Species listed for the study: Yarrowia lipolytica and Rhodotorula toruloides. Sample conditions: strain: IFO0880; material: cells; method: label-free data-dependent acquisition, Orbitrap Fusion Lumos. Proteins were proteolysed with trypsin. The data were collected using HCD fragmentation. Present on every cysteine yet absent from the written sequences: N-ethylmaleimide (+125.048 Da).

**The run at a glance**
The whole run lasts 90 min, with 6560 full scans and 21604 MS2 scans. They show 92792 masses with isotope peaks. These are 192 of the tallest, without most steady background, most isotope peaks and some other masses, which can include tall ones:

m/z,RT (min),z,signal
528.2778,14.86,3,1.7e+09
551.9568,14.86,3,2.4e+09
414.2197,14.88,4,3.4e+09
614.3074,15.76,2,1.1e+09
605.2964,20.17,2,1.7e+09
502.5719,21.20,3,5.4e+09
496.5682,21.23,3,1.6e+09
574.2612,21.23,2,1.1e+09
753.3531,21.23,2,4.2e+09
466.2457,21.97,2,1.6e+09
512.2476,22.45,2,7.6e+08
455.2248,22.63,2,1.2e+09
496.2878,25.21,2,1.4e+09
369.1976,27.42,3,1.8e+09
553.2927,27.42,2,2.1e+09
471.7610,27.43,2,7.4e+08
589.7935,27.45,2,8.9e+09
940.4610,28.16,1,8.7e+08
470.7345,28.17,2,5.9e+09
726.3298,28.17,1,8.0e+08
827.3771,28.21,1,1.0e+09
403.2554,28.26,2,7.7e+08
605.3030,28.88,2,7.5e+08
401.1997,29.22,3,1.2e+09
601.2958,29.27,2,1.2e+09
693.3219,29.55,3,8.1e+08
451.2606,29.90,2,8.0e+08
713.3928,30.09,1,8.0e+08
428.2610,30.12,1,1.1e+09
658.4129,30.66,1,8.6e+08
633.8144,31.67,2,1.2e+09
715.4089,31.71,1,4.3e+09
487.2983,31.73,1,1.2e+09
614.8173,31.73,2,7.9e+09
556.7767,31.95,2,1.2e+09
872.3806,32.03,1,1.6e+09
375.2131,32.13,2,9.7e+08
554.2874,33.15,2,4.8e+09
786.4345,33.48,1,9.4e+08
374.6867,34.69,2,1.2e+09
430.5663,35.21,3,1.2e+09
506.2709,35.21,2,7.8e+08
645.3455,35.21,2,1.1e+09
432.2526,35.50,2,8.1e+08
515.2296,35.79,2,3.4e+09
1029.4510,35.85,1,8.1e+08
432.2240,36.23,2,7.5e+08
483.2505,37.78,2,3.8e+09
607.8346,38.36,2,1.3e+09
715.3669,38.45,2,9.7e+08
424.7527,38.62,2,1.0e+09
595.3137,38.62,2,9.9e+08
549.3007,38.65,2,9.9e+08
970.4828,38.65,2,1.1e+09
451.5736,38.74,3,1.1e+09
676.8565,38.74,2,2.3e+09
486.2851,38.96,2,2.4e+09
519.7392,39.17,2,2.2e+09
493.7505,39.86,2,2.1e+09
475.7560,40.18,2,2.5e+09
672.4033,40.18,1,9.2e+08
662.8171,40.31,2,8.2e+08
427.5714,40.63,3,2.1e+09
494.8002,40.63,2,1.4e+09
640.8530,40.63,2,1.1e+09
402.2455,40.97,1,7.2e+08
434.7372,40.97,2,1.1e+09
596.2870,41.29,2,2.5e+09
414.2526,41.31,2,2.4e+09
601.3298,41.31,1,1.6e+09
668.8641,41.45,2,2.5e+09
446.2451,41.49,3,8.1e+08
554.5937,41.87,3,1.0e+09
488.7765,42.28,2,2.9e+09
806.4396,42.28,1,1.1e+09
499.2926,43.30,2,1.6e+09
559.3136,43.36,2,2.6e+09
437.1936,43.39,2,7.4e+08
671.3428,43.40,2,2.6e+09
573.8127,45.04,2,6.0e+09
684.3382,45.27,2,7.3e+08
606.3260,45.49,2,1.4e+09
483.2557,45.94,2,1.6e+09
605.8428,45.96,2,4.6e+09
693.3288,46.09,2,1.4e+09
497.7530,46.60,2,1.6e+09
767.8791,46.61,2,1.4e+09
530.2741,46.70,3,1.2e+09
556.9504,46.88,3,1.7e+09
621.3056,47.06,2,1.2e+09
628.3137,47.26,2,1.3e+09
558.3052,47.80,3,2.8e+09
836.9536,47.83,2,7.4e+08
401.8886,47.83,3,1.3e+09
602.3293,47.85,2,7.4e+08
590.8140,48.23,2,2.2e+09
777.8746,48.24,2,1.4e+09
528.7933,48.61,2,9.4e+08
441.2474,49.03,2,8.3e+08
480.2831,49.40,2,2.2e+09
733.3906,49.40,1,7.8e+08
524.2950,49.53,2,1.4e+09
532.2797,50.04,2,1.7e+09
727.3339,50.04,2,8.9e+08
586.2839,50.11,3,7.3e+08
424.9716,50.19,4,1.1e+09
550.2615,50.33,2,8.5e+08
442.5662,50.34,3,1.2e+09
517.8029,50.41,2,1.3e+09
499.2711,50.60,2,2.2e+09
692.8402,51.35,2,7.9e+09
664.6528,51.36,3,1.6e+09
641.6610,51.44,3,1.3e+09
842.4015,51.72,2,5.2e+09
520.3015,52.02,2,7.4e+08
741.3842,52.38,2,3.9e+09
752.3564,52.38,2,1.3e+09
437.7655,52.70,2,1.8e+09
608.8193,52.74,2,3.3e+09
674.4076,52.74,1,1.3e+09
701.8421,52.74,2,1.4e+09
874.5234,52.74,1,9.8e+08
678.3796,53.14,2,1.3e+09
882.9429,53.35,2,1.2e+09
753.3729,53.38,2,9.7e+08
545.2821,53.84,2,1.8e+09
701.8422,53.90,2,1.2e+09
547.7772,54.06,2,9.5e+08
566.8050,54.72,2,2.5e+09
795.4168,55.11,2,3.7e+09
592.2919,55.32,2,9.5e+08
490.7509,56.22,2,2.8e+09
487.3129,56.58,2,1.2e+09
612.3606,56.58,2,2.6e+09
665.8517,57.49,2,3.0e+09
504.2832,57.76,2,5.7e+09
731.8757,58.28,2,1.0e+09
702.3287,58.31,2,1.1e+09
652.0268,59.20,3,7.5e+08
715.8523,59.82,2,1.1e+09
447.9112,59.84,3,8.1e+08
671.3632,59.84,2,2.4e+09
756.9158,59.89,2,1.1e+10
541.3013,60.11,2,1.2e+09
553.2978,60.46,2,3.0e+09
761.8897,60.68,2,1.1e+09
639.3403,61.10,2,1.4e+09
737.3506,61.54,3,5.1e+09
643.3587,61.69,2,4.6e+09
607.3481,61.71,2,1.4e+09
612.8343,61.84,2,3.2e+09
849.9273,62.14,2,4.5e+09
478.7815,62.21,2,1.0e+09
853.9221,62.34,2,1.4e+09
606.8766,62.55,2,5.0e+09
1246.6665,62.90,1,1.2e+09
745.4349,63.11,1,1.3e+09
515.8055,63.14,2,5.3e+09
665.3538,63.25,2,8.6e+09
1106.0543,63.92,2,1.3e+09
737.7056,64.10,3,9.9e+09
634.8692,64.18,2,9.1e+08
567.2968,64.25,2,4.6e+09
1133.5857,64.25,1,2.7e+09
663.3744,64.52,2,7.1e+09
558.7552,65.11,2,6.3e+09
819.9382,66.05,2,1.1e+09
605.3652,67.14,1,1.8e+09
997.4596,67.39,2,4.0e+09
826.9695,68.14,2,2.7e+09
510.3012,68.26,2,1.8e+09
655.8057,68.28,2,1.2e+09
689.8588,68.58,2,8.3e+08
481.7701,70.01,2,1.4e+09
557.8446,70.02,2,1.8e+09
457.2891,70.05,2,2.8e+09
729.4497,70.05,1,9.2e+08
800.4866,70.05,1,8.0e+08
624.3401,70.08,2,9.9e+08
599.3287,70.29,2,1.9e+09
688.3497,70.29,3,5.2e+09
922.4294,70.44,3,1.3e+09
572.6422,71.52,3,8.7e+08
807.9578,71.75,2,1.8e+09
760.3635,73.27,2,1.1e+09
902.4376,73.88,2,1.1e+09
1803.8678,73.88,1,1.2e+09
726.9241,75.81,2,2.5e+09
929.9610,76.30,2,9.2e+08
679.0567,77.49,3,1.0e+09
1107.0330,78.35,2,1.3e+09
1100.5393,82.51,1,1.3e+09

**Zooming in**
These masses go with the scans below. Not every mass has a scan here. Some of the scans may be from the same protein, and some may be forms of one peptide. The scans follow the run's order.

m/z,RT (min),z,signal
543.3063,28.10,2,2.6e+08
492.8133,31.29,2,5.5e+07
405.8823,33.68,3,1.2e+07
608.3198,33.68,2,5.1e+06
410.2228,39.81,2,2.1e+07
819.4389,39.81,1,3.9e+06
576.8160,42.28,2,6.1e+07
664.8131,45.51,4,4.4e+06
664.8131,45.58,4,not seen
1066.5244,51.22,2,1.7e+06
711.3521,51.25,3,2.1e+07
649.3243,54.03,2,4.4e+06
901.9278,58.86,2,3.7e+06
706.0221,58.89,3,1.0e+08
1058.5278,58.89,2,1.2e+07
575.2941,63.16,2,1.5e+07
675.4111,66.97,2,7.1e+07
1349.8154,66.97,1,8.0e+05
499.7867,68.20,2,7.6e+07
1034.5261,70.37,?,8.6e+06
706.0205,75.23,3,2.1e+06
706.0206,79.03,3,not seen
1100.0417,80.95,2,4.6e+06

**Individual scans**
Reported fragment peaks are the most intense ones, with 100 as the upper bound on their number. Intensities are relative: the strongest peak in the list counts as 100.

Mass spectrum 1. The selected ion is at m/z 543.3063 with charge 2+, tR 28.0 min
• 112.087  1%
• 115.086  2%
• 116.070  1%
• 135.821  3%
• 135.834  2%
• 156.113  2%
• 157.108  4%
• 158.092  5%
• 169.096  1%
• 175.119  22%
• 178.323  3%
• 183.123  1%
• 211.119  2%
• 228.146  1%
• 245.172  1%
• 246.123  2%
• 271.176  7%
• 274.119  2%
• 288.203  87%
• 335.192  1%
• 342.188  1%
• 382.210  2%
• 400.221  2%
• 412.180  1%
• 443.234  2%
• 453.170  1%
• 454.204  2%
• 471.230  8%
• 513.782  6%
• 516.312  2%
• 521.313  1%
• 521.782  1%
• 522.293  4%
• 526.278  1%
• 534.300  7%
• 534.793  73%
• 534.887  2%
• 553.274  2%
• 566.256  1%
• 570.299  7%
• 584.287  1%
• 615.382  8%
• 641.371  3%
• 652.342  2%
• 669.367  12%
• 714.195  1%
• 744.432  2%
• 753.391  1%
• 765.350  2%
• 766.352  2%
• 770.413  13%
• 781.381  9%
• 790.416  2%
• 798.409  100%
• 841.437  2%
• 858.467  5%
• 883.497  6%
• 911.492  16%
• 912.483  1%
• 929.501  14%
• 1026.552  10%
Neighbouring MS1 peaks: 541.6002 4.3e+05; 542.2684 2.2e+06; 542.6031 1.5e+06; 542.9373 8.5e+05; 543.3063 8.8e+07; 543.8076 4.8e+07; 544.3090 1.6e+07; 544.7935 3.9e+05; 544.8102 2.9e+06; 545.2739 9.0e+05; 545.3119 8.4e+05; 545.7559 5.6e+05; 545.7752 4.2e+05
Matched peaks: 175.12 y1 +R, 288.20 y2 +L, 516.31 y4 +VE, 615.38 y5 +V, 858.47 y7 +NE, 929.50 y8 +A, 228.15 b2 +RA, 342.19 b3 +N, 471.23 b4 +E, 570.30 b5 +V, 669.37 b6 +V, 798.41 b7 +E, 911.49 b8 +L, 157.11 y1-H2O, 158.09 y1-NH3, 271.18 y2-NH3, 400.22 y3-NH3, 841.44 y7-NH3, 912.48 y8-NH3, 211.12 b2-NH3, 454.20 b4-NH3, 553.27 b5-NH3, 652.34 b6-NH3, 781.38 b7-NH3, 443.23 a4, 641.37 a6, 770.41 a7, 883.50 a8, 534.30 parent-H2O++, 534.79 parent-NH3++, 112.09 immonium R-NH3
Peptide call: RANEVVELR
Confidence in the match: 0.99
Protein: glutamine--tRNA ligase (FGENESH: predicted gene_3.558, A0A0K3CGC5)

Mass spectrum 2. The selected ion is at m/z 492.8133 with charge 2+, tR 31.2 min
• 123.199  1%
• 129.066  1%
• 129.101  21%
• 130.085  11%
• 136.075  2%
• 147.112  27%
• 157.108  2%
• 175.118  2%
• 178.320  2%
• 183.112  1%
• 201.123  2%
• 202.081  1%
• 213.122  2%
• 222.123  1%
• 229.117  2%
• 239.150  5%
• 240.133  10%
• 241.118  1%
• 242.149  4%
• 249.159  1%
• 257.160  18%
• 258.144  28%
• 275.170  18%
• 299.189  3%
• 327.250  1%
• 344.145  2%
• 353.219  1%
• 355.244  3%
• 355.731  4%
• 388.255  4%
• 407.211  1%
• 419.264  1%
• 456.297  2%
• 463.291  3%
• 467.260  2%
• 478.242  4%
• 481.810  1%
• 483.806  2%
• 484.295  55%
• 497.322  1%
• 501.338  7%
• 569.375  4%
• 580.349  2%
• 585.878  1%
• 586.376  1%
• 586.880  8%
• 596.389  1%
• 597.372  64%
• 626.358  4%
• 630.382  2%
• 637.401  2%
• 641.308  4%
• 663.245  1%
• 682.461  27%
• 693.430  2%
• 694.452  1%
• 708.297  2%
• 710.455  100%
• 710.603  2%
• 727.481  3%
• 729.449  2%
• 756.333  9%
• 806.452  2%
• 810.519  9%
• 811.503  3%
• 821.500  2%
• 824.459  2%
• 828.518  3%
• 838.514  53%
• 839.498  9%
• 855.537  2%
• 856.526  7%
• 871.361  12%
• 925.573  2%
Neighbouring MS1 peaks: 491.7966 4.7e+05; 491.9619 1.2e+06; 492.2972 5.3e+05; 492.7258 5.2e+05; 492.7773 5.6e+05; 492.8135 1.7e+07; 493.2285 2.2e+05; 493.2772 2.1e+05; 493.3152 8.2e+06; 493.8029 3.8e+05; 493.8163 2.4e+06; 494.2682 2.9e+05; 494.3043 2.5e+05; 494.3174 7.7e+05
Matched peaks: 147.11 y1 +K, 275.17 y2 +Q, 388.26 y3 +I, 501.34 y4 +L, 630.38 y5 +E, 729.45 y6 +V, 828.52 y7 +V, 355.24 b3 +RVV, 597.37 b5 +EL, 299.19 b5++, 710.46 b6 +I, 355.73 b6++, 838.51 b7 +Q, 129.10 y1-H2O, 130.09 y1-NH3, 257.16 y2-H2O, 258.14 y2-NH3, 239.15 b2-NH3, 467.26 b4-NH3, 580.35 b5-NH3, 693.43 b6-NH3, 327.25 a3, 569.38 a5, 682.46 a6, 810.52 a7, 483.81 parent-H2O++, 242.15 internal IQ
Peptide call: RVVELIQK
Confidence in the match: 0.90
Likely also present: IDDYAMTR, charge 2, m/z 492.73; its peaks: 175.12 y1, 229.12 b2, 344.15 b3, 478.24 y4, 641.31 y5, 756.33 y6, 871.36 y7

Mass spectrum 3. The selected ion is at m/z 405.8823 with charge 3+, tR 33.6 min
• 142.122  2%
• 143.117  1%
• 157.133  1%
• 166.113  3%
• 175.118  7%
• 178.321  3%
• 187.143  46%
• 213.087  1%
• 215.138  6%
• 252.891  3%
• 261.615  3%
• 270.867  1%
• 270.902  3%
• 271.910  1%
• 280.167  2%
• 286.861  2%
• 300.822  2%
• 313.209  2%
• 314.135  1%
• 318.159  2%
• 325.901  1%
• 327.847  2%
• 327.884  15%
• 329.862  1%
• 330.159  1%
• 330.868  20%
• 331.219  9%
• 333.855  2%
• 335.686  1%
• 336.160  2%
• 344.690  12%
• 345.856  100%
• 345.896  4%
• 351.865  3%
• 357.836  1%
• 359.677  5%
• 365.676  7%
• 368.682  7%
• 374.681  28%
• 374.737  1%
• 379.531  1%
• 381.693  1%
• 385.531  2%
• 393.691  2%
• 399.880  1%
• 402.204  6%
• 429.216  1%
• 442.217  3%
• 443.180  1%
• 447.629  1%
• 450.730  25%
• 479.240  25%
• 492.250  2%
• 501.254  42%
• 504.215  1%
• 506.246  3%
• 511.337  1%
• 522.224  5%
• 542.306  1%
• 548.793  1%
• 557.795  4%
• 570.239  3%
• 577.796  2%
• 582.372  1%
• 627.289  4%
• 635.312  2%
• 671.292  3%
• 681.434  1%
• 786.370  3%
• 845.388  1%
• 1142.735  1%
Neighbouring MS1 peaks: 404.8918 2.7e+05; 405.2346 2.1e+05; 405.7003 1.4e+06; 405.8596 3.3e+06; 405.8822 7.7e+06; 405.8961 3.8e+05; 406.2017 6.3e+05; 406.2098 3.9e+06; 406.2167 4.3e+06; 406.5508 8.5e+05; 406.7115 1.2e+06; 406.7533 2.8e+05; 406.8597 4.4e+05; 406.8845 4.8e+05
Matched peaks: 175.12 y1 +R, 331.22 y2 +R, 166.11 y2++, 280.17 y4++ +LD, 344.69 y5++ +E, 402.20 y6++ +D, 450.73 y7++ +P, 300.82 y7+++, 501.25 y8++ +T, 557.80 y9++ +I, 215.14 b2 +TI, 313.21 y2-H2O, 429.22 y3-NH3, 542.31 y4-NH3, 335.69 y5-H2O++, 786.37 y6-NH3, 393.69 y6-NH3++, 442.22 y7-NH3++, 492.25 y8-H2O++, 548.79 y9-H2O++, 187.14 a2, 399.88 parent-H2O+++, 314.14 internal TPD, 570.24 internal PDELD
Peptide call: TITPDELDRR
Confidence in the match: 0.99
Protein: glutamine--tRNA ligase (FGENESH: predicted gene_3.558, A0A0K3CGC5)

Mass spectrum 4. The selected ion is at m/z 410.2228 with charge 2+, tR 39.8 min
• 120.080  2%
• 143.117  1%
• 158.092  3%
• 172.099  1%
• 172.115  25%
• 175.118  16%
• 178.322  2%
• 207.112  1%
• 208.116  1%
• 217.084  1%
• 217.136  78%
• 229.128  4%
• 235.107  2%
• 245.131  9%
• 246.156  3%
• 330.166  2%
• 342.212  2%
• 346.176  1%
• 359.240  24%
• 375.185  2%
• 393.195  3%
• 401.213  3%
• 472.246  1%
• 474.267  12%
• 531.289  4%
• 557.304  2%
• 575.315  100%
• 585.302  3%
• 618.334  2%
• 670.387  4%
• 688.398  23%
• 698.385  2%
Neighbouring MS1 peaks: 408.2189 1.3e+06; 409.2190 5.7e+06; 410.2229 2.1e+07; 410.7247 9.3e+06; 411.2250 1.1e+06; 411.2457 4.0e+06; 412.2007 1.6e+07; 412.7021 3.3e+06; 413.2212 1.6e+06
Matched peaks: 175.12 y1 +R, 246.16 y2 +A, 359.24 y3 +L, 474.27 y4 +D, 575.32 y5 +T, 688.40 y6 +I, 245.13 b2 +MI, 346.18 b3 +T, 158.09 y1-NH3, 229.13 y2-NH3, 342.21 y3-NH3, 557.30 y5-H2O, 670.39 y6-H2O, 217.14 a2, 401.21 parent-H2O++, 217.08 internal TD, 330.17 internal ITD
Peptide call: MITDLAR
Confidence in the match: 0.99
Protein: PH domain-containing protein (FGENESH: predicted gene_16.40, A0A0K3CQ73)

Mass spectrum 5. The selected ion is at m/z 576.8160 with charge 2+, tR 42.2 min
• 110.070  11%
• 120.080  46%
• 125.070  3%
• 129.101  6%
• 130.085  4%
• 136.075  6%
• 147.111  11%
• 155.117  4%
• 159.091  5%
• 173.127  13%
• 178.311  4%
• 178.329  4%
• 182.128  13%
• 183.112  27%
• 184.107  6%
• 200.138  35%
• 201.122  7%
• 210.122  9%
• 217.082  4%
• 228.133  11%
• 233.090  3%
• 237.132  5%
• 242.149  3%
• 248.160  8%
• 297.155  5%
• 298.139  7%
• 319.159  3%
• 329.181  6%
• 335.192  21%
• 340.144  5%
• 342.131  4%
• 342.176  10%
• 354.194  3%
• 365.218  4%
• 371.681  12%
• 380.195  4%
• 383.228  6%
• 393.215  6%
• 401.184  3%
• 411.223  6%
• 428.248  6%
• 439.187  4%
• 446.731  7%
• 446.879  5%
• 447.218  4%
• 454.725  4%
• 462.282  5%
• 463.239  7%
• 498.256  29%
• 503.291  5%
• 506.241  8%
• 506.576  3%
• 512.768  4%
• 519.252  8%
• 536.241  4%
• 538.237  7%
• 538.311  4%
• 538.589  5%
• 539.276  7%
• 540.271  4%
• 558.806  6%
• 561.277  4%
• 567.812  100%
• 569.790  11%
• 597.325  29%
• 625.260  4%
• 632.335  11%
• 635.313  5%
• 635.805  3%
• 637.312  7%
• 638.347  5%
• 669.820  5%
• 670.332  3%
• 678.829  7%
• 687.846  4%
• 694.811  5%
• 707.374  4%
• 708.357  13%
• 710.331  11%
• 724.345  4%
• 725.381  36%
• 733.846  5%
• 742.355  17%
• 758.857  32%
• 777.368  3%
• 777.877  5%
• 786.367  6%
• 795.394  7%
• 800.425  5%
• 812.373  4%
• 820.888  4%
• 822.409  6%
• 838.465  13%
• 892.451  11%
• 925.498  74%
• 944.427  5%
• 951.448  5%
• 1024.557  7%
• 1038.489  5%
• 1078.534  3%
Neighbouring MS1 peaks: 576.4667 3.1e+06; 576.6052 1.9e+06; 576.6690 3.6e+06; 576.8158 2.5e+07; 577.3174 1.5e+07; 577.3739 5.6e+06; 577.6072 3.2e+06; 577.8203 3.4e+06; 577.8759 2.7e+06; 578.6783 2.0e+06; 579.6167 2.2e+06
Matched peaks: 147.11 y1 +K, 248.16 y2 +T, 335.19 y3 +S, 498.26 y4 +Y, 597.33 y5 +V, 725.38 y6 +Q, 838.47 y7 +L, 925.50 y8 +S, 1024.56 y9 +V, 228.13 b2 +QV, 428.25 b4 +SL, 129.10 y1-H2O, 130.09 y1-NH3, 707.37 y6-H2O, 708.36 y6-NH3, 354.19 y6-H2O++, 210.12 b2-H2O, 297.16 b3-H2O, 298.14 b3-NH3, 411.22 b4-NH3, 539.28 b5-NH3, 638.35 b6-NH3, 800.43 b7-H2O, 200.14 a2, 567.81 parent-H2O++, 173.13 internal SL-CO, 183.11 internal SL-H2O, 201.12 internal SL, 242.15 internal LQ, 329.18 internal SLQ, 136.08 immonium Y
Peptide call: QVSLQVYSTK
Confidence in the match: 0.99
Protein: GRASP55/65 PDZ-like domain-domain containing protein (AAT19DRAFT_11161, A0A2S9ZXD8)
Likely also present: NPPPEDWPYEEARK, charge 3, m/z 576.61; its peaks: 503.29 y4, 632.34 y5, 795.39 y6, 892.45 y7, 1078.53 y8

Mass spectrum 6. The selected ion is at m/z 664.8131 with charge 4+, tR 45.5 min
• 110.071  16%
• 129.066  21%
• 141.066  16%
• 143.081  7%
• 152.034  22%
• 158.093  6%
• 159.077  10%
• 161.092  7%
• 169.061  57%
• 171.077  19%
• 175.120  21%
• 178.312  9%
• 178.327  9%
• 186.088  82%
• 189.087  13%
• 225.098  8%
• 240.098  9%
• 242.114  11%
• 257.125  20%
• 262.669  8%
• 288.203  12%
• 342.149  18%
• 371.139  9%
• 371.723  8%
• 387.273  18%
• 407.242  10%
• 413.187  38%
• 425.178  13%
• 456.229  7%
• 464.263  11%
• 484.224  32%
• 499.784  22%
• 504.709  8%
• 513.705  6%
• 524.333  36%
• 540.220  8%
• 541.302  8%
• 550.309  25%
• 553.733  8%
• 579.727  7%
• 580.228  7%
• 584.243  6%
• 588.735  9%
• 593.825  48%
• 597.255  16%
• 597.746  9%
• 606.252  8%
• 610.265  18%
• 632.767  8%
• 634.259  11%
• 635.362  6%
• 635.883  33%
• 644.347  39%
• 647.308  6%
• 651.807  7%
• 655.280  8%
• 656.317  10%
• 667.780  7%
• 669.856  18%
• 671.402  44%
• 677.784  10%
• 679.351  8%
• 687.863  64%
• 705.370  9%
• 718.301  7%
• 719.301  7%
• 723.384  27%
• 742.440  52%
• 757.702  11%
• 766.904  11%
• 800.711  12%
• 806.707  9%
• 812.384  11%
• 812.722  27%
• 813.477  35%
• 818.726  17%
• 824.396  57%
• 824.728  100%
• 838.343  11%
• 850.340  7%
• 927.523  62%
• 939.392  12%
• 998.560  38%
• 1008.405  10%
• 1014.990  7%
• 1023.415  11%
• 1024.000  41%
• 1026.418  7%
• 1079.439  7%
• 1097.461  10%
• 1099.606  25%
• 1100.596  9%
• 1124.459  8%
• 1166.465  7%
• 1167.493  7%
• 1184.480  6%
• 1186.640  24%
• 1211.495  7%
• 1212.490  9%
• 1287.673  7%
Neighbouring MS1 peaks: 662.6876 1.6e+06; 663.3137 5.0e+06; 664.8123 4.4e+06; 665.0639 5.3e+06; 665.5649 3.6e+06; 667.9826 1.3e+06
Matched peaks: 175.12 y1 +R, 288.20 y2 +L, 387.27 y3 +V, 524.33 y4 +H, 262.67 y4++, 671.40 y5 +F, 742.44 y6 +A, 371.72 y6++, 813.48 y7 +A, 407.24 y7++, 927.52 y8 +N, 464.26 y8++, 998.56 y9 +A, 499.78 y9++, 1099.61 y10 +T, 550.31 y10++, 1186.64 y11 +S, 593.83 y11++, 1287.67 y12 +T, 644.35 y12++, 687.86 y13++ +S, 723.38 y14++ +A, 766.90 y15++ +S, 1024.00 y21++, 757.70 y23+++ +SH, 800.71 y24+++ +E, 824.40 y25+++ +A, 186.09 b2 +GQ, 257.13 b3 +A, 610.27 b6 +ESH, 1023.42 b11, 1124.46 b12 +T, 1211.50 b13 +S, 606.25 b13++, 541.30 y10-H2O++, 679.35 y13-NH3++, 1014.99 y21-H2O++, 169.06 b2-NH3, 240.10 b3-NH3, 553.73 b12-H2O++, 597.26 b13-H2O++, 597.75 b13-NH3++, 632.77 b14-H2O++, 158.09 a2, 141.07 internal SA-H2O, 143.08 internal AA, 159.08 internal SA, 161.09 internal TS-CO, 171.08 internal TS-H2O, 189.09 internal TS, 225.10 internal SH, 242.11 internal PSG, 425.18 internal AESH, 110.07 immonium H, 824.73 y25+++ 13C, 1212.49 b13 13C
Peptide call: GQAESHPSGGDTSASTSTANAAFHVLR
Confidence in the match: 0.99
Protein: GRASP55/65 PDZ-like domain-domain containing protein (AAT19DRAFT_11161, A0A2S9ZXD8)

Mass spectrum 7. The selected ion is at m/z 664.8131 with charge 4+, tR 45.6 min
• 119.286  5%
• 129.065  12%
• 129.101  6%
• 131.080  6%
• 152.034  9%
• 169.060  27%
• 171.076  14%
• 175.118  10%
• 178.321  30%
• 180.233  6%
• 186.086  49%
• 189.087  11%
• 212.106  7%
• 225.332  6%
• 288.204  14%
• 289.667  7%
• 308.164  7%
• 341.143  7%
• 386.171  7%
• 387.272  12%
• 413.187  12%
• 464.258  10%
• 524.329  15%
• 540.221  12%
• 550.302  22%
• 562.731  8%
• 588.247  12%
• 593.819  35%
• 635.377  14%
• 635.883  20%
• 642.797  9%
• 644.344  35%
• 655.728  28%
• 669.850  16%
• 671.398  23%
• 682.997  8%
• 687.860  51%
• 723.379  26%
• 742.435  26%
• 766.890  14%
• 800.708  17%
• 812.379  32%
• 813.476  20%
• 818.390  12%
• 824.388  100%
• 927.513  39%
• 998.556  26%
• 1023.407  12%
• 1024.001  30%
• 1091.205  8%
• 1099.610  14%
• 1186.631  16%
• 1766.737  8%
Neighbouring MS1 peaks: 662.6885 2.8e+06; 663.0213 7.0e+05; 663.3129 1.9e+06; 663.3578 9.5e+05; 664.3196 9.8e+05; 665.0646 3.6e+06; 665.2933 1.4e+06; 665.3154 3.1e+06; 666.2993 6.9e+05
The same precursor as scan 6 and at about the same time. Recurring here: scan 6's y11++, y12++, y13++, y14++, y15++, y21++, y24+++ and y25+++.
Matched peaks: 175.12 y1 +R, 288.20 y2 +L, 387.27 y3 +V, 524.33 y4 +H, 671.40 y5 +F, 742.44 y6 +A, 813.48 y7 +A, 927.51 y8 +N, 464.26 y8++, 998.56 y9 +A, 1099.61 y10 +T, 550.30 y10++, 1186.63 y11 +S, 593.82 y11++, 644.34 y12++ +T, 687.86 y13++ +S, 723.38 y14++ +A, 766.89 y15++ +S, 1024.00 y21++, 683.00 y21+++, 800.71 y24+++ +ESH, 824.39 y25+++ +A, 186.09 b2 +GQ, 386.17 b4 +AE, 1023.41 b11, 562.73 b12++ +T, 169.06 b2-NH3, 171.08 internal TS-H2O, 189.09 internal TS
Peptide call: GQAESHPSGGDTSASTSTANAAFHVLR
Confidence in the match: 0.99
Protein: GRASP55/65 PDZ-like domain-domain containing protein (AAT19DRAFT_11161, A0A2S9ZXD8)

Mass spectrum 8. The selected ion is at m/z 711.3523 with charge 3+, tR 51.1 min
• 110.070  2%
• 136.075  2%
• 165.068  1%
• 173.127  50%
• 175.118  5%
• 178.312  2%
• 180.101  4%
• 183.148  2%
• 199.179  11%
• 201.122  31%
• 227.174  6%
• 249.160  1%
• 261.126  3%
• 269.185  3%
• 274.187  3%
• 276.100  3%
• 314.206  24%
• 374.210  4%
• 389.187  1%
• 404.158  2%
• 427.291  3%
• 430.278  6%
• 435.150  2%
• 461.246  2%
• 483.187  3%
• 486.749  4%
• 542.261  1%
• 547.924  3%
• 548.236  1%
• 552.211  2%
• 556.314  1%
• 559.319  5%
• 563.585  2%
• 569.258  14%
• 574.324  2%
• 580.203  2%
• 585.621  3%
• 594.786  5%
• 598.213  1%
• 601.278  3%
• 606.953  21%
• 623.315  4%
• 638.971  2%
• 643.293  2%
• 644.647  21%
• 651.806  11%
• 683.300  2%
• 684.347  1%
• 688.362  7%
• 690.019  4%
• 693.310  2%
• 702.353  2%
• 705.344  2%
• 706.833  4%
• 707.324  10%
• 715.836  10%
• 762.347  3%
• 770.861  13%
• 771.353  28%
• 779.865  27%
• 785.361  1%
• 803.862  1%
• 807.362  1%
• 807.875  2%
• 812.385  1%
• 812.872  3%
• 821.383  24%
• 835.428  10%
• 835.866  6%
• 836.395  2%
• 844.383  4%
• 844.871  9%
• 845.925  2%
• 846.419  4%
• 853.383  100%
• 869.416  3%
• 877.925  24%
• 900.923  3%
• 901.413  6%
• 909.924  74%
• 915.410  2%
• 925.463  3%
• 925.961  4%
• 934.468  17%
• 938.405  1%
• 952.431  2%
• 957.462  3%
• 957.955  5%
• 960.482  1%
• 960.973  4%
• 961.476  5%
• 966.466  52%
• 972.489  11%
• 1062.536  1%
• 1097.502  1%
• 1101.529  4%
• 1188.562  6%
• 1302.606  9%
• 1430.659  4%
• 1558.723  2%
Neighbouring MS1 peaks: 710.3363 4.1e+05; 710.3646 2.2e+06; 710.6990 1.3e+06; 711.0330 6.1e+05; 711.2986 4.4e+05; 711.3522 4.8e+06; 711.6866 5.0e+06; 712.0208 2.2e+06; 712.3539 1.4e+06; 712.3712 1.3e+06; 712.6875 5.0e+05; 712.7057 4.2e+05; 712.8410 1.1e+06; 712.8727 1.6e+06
Matched peaks: 175.12 y1 +R, 274.19 y2 +V, 430.28 y4 +GV, 559.32 y5 +E, 688.36 y6 +E, 835.43 y7 +F, 972.49 y8 +H, 486.75 y8++, 1101.53 y9 +E, 1188.56 y10 +S, 594.79 y10++, 1302.61 y11 +N, 651.81 y11++, 1430.66 y12 +Q, 715.84 y12++, 1558.72 y13 +Q, 779.87 y13++, 853.38 y14++ +M[Oxidation], 909.92 y15++ +I, 606.95 y15+++, 966.47 y16++ +I, 644.65 y16+++, 201.12 b2 +SI, 314.21 b3 +I, 427.29 b4 +I, 574.32 b5 +M[Oxidation], 542.26 y9-H2O++, 643.29 y11-NH3++, 706.83 y12-H2O++, 707.32 y12-NH3++, 770.86 y13-H2O++, 771.35 y13-NH3++, 821.38 y14-CH4SO++, 844.38 y14-H2O++, 844.87 y14-NH3++, 877.93 y15-CH4SO++, 900.92 y15-H2O++, 901.41 y15-NH3++, 934.47 y16-CH4SO++, 957.46 y16-H2O++, 957.96 y16-NH3++, 556.31 b5-H2O, 173.13 a2, 690.02 parent-CH4SO+++, 705.34 parent-H2O+++, 199.18 internal II-CO, 227.17 internal II, 261.13 internal IM[Oxidation], 276.10 internal M[Oxidation]Q, 374.21 internal IIM[Oxidation], 389.19 internal IM[Oxidation]Q, 404.16 internal M[Oxidation]QQ, 110.07 immonium H
Peptide call: SIIIM[Oxidation]QQNSEHFEEGVVR
Confidence in the match: 0.99
Protein: PH domain-containing protein (FGENESH: predicted gene_16.40, A0A0K3CQ73)

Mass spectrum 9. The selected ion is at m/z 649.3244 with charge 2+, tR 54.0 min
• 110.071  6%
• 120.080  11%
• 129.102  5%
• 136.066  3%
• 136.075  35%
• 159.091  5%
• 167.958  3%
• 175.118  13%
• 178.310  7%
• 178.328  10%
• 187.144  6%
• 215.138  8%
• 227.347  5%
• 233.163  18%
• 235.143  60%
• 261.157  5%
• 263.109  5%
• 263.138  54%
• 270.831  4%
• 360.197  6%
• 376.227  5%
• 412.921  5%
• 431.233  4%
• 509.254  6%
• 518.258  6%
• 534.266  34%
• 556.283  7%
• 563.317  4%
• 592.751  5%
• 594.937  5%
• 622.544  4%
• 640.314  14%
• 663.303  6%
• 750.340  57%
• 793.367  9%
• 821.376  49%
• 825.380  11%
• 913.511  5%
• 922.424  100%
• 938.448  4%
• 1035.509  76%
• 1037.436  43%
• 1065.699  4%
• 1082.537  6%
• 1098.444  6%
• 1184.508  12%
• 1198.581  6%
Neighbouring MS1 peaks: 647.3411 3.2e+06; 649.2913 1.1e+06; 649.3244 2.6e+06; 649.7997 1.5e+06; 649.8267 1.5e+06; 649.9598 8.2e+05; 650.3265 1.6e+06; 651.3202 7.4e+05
Matched peaks: 175.12 y1 +R, 534.27 y4 +PFD, 663.30 y5 +E, 750.34 y6 +S, 821.38 y7 +A, 922.42 y8 +T, 1035.51 y9 +L, 518.26 y9++, 1198.58 y10 +Y, 263.14 b2 +VY, 509.25 y9-H2O++, 235.14 a2, 640.31 parent-H2O++, 187.14 internal LT-CO, 215.14 internal LT, 120.08 immonium F, 136.08 immonium Y
Peptide call: VYLTASEPFDR
Confidence in the match: 0.99
Protein: PH domain-containing protein (FGENESH: predicted gene_16.40, A0A0K3CQ73)

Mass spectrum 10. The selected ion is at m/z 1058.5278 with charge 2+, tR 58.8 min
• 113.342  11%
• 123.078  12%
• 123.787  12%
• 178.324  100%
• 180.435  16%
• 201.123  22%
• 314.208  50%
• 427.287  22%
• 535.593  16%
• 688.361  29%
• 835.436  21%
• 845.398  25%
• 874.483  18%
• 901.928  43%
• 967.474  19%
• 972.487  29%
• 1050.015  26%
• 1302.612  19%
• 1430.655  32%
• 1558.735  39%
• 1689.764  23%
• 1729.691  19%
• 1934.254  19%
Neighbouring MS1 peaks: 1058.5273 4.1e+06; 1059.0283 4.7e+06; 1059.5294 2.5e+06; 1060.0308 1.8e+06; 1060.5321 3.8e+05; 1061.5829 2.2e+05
Against scan 8, this peptide measures about 15.99 Da lighter. The peaks in common include scan 8's b3, b4, y6, y7, y8, y11, y12 and y13. Shifted by that mass, divided by the ion's charge: that scan's y14++ to 845.40, y15++ to 901.93.
Matched peaks: 688.36 y6, 835.44 y7 +F, 972.49 y8 +H, 1302.61 y11 +NSE, 1430.66 y12 +Q, 1558.74 y13 +Q, 1689.76 y14 +M, 845.40 y14++, 901.93 y15++ +I, 201.12 b2 +SI, 314.21 b3 +I, 427.29 b4 +I, 1050.02 parent-NH3++
Peptide call: SIIIMQQNSEHFEEGVVR
Confidence in the match: 0.99
Protein: PH domain-containing protein (FGENESH: predicted gene_16.40, A0A0K3CQ73)

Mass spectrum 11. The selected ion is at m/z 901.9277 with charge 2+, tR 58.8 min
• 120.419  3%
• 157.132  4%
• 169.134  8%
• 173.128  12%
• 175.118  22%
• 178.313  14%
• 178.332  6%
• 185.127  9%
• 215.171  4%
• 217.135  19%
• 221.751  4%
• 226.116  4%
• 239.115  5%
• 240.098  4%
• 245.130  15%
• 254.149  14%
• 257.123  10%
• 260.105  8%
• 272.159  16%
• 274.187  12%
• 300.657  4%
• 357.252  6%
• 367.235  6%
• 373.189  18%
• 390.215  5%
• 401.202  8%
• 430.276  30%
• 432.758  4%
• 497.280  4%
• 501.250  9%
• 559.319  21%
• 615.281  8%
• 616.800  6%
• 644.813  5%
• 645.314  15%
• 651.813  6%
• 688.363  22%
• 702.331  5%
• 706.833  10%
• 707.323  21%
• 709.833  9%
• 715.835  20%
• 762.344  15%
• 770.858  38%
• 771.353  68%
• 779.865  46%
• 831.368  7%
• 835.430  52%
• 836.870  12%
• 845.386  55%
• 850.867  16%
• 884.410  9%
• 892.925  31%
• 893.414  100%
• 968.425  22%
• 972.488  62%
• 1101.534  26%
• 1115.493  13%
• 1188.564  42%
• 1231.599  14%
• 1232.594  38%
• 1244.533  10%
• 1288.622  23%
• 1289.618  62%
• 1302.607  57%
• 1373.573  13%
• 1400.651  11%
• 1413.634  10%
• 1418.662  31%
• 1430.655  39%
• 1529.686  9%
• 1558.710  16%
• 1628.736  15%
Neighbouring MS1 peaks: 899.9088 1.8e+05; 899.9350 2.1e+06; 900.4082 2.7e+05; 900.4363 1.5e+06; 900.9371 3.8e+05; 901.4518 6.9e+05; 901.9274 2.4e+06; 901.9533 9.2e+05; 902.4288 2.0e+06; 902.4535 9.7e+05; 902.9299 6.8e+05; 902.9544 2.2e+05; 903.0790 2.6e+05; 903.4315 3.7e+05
Against scan 10, the neutral mass is about 313.20 Da lighter. The two peak together, so the shorter may have broken off the longer in the ion source. The peaks in common include that scan's y6, y7, y8, y11, y12, y13 and y14++.
Matched peaks: 175.12 y1 +R, 274.19 y2 +V, 430.28 y4 +GV, 559.32 y5 +E, 688.36 y6 +E, 835.43 y7 +F, 972.49 y8 +H, 1101.53 y9 +E, 1188.56 y10 +S, 1302.61 y11 +N, 651.81 y11++, 1430.66 y12 +Q, 715.84 y12++, 1558.71 y13 +Q, 779.87 y13++, 845.39 y14++ +M, 245.13 b2 +IM, 373.19 b3 +Q, 501.25 b4 +Q, 702.33 b6 +NS, 831.37 b7 +E, 968.43 b8 +H, 1115.49 b9 +F, 1244.53 b10 +E, 1373.57 b11 +E, 1529.69 b13 +GV, 1628.74 b14 +V, 1413.63 y12-NH3, 706.83 y12-H2O++, 707.32 y12-NH3++, 770.86 y13-H2O++, 771.35 y13-NH3++, 836.87 y14-NH3++, 217.14 a2, 892.93 parent-H2O++, 893.41 parent-NH3++, 257.12 internal QQ, 260.11 internal MQ
Peptide call: IMQQNSEHFEEGVVR
Confidence in the match: 0.99
Protein: PH domain-containing protein (FGENESH: predicted gene_16.40, A0A0K3CQ73)

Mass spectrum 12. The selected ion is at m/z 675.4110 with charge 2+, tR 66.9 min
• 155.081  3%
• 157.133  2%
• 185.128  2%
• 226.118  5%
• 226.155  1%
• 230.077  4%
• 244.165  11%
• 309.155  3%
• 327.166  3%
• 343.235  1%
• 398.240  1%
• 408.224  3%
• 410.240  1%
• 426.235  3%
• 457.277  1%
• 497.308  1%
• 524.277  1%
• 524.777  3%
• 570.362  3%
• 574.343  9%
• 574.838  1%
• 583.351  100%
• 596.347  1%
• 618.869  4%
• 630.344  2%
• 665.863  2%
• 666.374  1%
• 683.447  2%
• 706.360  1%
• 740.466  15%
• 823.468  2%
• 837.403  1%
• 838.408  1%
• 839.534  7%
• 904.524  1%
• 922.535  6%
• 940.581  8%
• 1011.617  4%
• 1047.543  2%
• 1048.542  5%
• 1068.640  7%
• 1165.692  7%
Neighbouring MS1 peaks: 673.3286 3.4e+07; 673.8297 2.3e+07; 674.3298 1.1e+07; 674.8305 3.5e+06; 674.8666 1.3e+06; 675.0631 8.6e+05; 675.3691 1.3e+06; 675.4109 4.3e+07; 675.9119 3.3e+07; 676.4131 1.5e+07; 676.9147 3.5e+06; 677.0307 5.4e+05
Matched peaks: 244.17 y2 +PK, 343.24 y3 +V, 457.28 y4 +N, 570.36 y5 +L, 683.45 y6 +L, 740.47 y7 +G, 839.53 y8 +V, 940.58 y9 +T, 1011.62 y10 +A, 1068.64 y11 +G, 1165.69 y12 +P, 583.35 y12++, 618.87 y13++ +A, 185.13 b2 +LA, 410.24 b5 +PGA, 226.16 y2-H2O, 497.31 y10-H2O++, 574.34 y12-H2O++, 574.84 y12-NH3++, 157.13 a2, 155.08 internal PG, 226.12 internal APG, 327.17 internal PGAT, 398.24 internal GLLN, 426.24 internal PGATV
Peptide call: LAPGATVGLLNVPK
Confidence in the match: 0.99
Protein: glutamine--tRNA ligase (FGENESH: predicted gene_3.558, A0A0K3CGC5)

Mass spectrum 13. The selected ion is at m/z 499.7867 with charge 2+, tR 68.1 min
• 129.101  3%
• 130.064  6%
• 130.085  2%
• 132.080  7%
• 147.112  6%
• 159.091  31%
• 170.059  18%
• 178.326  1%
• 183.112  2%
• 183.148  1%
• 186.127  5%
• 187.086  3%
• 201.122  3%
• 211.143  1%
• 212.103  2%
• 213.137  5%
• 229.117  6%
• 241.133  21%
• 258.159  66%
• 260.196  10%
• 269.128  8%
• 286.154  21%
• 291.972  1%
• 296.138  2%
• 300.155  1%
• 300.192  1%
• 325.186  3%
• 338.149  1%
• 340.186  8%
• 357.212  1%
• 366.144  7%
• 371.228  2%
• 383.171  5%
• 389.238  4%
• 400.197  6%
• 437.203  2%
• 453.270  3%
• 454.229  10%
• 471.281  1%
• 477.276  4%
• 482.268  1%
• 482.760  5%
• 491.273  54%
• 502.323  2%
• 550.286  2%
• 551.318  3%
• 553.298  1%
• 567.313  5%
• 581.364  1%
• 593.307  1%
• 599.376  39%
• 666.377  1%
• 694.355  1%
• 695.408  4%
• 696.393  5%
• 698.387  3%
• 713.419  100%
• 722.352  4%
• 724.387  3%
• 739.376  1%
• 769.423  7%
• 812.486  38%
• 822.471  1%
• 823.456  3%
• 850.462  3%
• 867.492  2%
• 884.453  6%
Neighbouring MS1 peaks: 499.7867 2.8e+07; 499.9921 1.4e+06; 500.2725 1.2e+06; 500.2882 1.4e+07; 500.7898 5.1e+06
Matched peaks: 147.11 y1 +K, 260.20 y2 +L, 389.24 y3 +E, 502.32 y4 +L, 599.38 y5 +P, 300.19 y5++, 713.42 y6 +N, 357.21 y6++, 812.49 y7 +V, 286.15 b2 +WV, 400.20 b3 +N, 739.38 b6 +PLE, 129.10 y1-H2O, 130.09 y1-NH3, 371.23 y3-H2O, 581.36 y5-H2O, 695.41 y6-H2O, 696.39 y6-NH3, 383.17 b3-NH3, 593.31 b5-NH3, 722.35 b6-NH3, 258.16 a2, 491.27 parent-NH3++, 183.15 internal PL-CO, 211.14 internal PL, 212.10 internal NP, 325.19 internal NPL, 340.19 internal PLE, 453.27 internal PLEL, 454.23 internal NPLE, 159.09 immonium W
Peptide call: WVNPLELK
Confidence in the match: 0.99
Protein: glutamine--tRNA ligase (FGENESH: predicted gene_3.558, A0A0K3CGC5)

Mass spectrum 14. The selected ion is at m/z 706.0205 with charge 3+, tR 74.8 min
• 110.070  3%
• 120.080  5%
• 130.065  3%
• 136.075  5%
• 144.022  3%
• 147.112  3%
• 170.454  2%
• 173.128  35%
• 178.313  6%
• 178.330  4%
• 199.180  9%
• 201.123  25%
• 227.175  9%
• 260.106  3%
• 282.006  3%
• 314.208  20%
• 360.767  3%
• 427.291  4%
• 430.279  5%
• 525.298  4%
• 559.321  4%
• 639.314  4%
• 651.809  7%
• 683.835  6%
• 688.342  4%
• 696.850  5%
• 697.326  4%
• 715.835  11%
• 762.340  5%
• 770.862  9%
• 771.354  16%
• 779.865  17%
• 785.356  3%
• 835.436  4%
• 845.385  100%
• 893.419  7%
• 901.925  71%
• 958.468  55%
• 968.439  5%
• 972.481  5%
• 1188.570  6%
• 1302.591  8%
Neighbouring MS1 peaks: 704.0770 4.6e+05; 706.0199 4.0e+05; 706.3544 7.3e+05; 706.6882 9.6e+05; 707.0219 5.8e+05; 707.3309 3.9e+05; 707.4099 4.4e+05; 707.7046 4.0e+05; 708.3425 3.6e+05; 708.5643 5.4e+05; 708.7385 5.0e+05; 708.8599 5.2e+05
Same neutral mass as scan 10, at another charge, but 16 min later. Shared peaks include that scan's b2, b3, b4, y7, y8, y11, y14++ and y15++.
Matched peaks: 430.28 y4, 559.32 y5 +E, 835.44 y7 +FE, 972.48 y8 +H, 1188.57 y10 +SE, 1302.59 y11 +N, 651.81 y11++, 715.84 y12++ +Q, 779.87 y13++ +Q, 845.39 y14++ +M, 901.93 y15++ +I, 958.47 y16++ +I, 639.31 y16+++, 201.12 b2 +SI, 314.21 b3 +I, 427.29 b4 +I, 771.35 y13-NH3++, 893.42 y15-NH3++, 770.86 b13-NH3++, 173.13 a2, 199.18 internal II-CO, 227.18 internal II, 260.11 internal MQ, 110.07 immonium H, 120.08 immonium F
Peptide call: SIIIMQQNSEHFEEGVVR
Confidence in the match: 0.99
Protein: PH domain-containing protein (FGENESH: predicted gene_16.40, A0A0K3CQ73)

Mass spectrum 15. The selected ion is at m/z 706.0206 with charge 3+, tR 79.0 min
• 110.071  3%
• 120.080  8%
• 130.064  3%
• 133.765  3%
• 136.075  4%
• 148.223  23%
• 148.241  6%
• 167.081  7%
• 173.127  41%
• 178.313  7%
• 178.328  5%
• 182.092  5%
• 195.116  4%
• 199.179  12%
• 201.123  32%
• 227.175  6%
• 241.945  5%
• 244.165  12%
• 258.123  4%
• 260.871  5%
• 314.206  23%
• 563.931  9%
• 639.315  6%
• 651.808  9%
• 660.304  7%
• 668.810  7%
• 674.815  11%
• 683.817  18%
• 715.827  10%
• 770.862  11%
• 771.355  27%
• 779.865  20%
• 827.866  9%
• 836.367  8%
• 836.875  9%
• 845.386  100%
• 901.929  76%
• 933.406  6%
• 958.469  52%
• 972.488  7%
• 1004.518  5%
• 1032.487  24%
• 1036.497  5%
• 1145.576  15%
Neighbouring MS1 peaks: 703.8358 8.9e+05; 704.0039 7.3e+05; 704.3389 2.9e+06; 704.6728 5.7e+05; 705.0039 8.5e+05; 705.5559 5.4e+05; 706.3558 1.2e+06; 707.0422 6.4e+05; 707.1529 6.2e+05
Same precursor as scan 14, but 4 min later. Recurring here: that scan's y8, y11++, y12++, y13++, y14++, y15++, y16++ and y16+++.
Matched peaks: 972.49 y8, 651.81 y11++ +NSE, 715.83 y12++ +Q, 779.87 y13++ +Q, 845.39 y14++ +M, 901.93 y15++ +I, 958.47 y16++ +I, 639.32 y16+++, 201.12 b2 +SI, 314.21 b3 +I, 771.36 y13-NH3++, 836.88 y14-NH3++, 770.86 b13-NH3++, 173.13 a2, 199.18 internal II-CO, 227.18 internal II, 110.07 immonium H, 120.08 immonium F
Peptide call: SIIIMQQNSEHFEEGVVR
Confidence in the match: 0.90
Protein: PH domain-containing protein (FGENESH: predicted gene_16.40, A0A0K3CQ73)

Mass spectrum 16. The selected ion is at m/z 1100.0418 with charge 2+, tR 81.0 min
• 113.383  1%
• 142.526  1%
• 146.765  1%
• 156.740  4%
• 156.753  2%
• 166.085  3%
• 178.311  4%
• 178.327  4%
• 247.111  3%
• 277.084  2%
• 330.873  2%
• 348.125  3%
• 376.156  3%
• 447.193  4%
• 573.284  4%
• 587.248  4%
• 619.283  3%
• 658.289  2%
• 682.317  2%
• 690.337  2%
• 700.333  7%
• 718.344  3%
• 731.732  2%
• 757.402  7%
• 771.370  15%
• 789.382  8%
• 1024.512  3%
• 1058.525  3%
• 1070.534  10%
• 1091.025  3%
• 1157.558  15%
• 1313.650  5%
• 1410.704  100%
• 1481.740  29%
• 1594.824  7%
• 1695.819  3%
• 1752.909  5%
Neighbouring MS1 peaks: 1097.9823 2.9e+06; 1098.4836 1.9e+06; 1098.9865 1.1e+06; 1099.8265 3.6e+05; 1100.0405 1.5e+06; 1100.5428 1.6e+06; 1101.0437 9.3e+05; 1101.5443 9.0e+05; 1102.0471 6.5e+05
Matched peaks: 573.28 y4, 757.40 y6 +IA, 1070.53 y9 +PTD, 1157.56 y10 +S, 1313.65 y12 +GV, 1410.70 y13 +P, 1481.74 y14 +A, 1594.82 y15 +L, 1752.91 y17 +GT, 247.11 b2 +VM[Oxidation], 376.16 b3 +E, 447.19 b4 +A, 718.34 b7 +GTL, 789.38 b8 +A, 587.25 b6-H2O, 700.33 b7-H2O, 771.37 b8-H2O, 1024.51 b11-H2O, 277.08 internal M[Oxidation]E, 348.13 internal M[Oxidation]EA
Peptide call: VM[Oxidation]EAGTLAPGVSPTDIAGLCR
Confidence in the match: 0.99
Protein: CFEM domain-containing protein (FGENESH: predicted gene_3.91, A0A0K3C7W0)

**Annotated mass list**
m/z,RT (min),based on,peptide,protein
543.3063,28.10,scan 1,RANEVVELR,glutamine--tRNA ligase (A0A0K3CGC5)
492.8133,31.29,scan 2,RVVELIQK,-
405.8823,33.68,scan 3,TITPDELDRR,glutamine--tRNA ligase (A0A0K3CGC5)
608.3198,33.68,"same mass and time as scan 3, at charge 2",TITPDELDRR,glutamine--tRNA ligase (A0A0K3CGC5)
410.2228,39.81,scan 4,MITDLAR,PH domain-containing protein (A0A0K3CQ73)
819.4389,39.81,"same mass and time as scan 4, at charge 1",MITDLAR,PH domain-containing protein (A0A0K3CQ73)
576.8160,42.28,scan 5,QVSLQVYSTK,GRASP55/65 PDZ-like domain-domain containing protein (A0A2S9ZXD8)
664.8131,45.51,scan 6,GQAESHPSGGDTSASTSTANAAFHVLR,GRASP55/65 PDZ-like domain-domain containing protein (A0A2S9ZXD8)
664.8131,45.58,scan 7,GQAESHPSGGDTSASTSTANAAFHVLR,GRASP55/65 PDZ-like domain-domain containing protein (A0A2S9ZXD8)
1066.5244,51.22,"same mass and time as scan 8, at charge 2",SIIIM[Oxidation]QQNSEHFEEGVVR,PH domain-containing protein (A0A0K3CQ73)
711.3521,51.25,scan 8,SIIIM[Oxidation]QQNSEHFEEGVVR,PH domain-containing protein (A0A0K3CQ73)
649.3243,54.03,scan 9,VYLTASEPFDR,PH domain-containing protein (A0A0K3CQ73)
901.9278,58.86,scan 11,IMQQNSEHFEEGVVR,PH domain-containing protein (A0A0K3CQ73)
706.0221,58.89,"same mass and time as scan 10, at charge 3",SIIIMQQNSEHFEEGVVR,PH domain-containing protein (A0A0K3CQ73)
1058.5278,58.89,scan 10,SIIIMQQNSEHFEEGVVR,PH domain-containing protein (A0A0K3CQ73)
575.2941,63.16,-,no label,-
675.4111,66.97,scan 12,LAPGATVGLLNVPK,glutamine--tRNA ligase (A0A0K3CGC5)
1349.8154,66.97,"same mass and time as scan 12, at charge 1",LAPGATVGLLNVPK,glutamine--tRNA ligase (A0A0K3CGC5)
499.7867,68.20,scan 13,WVNPLELK,glutamine--tRNA ligase (A0A0K3CGC5)
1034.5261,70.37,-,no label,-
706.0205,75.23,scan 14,SIIIMQQNSEHFEEGVVR,PH domain-containing protein (A0A0K3CQ73)
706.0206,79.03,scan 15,SIIIMQQNSEHFEEGVVR,PH domain-containing protein (A0A0K3CQ73)
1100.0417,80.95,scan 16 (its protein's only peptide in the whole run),VM[Oxidation]EAGTLAPGVSPTDIAGLCR,CFEM domain-containing protein (A0A0K3C7W0) (rests on one peptide)

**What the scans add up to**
- Scans 1, 3, 12 and 13: 4 peptides of glutamine--tRNA ligase (FGENESH: predicted gene_3.558, A0A0K3CGC5). These scans cover residues 122-131, 166-173, 633-646 and 751-759 of its 825 residues.
- Scans 4, 8, 9, 10, 11, 14 and 15: 4 peptides of PH domain-containing protein (FGENESH: predicted gene_16.40, A0A0K3CQ73). These scans cover residues 172-178, 220-237 and 427-437 of its 633 residues.
- Scans 5, 6 and 7: 2 peptides of GRASP55/65 PDZ-like domain-domain containing protein (AAT19DRAFT_11161, A0A2S9ZXD8). These scans cover residues 2-28 and 73-82 of its 418 residues.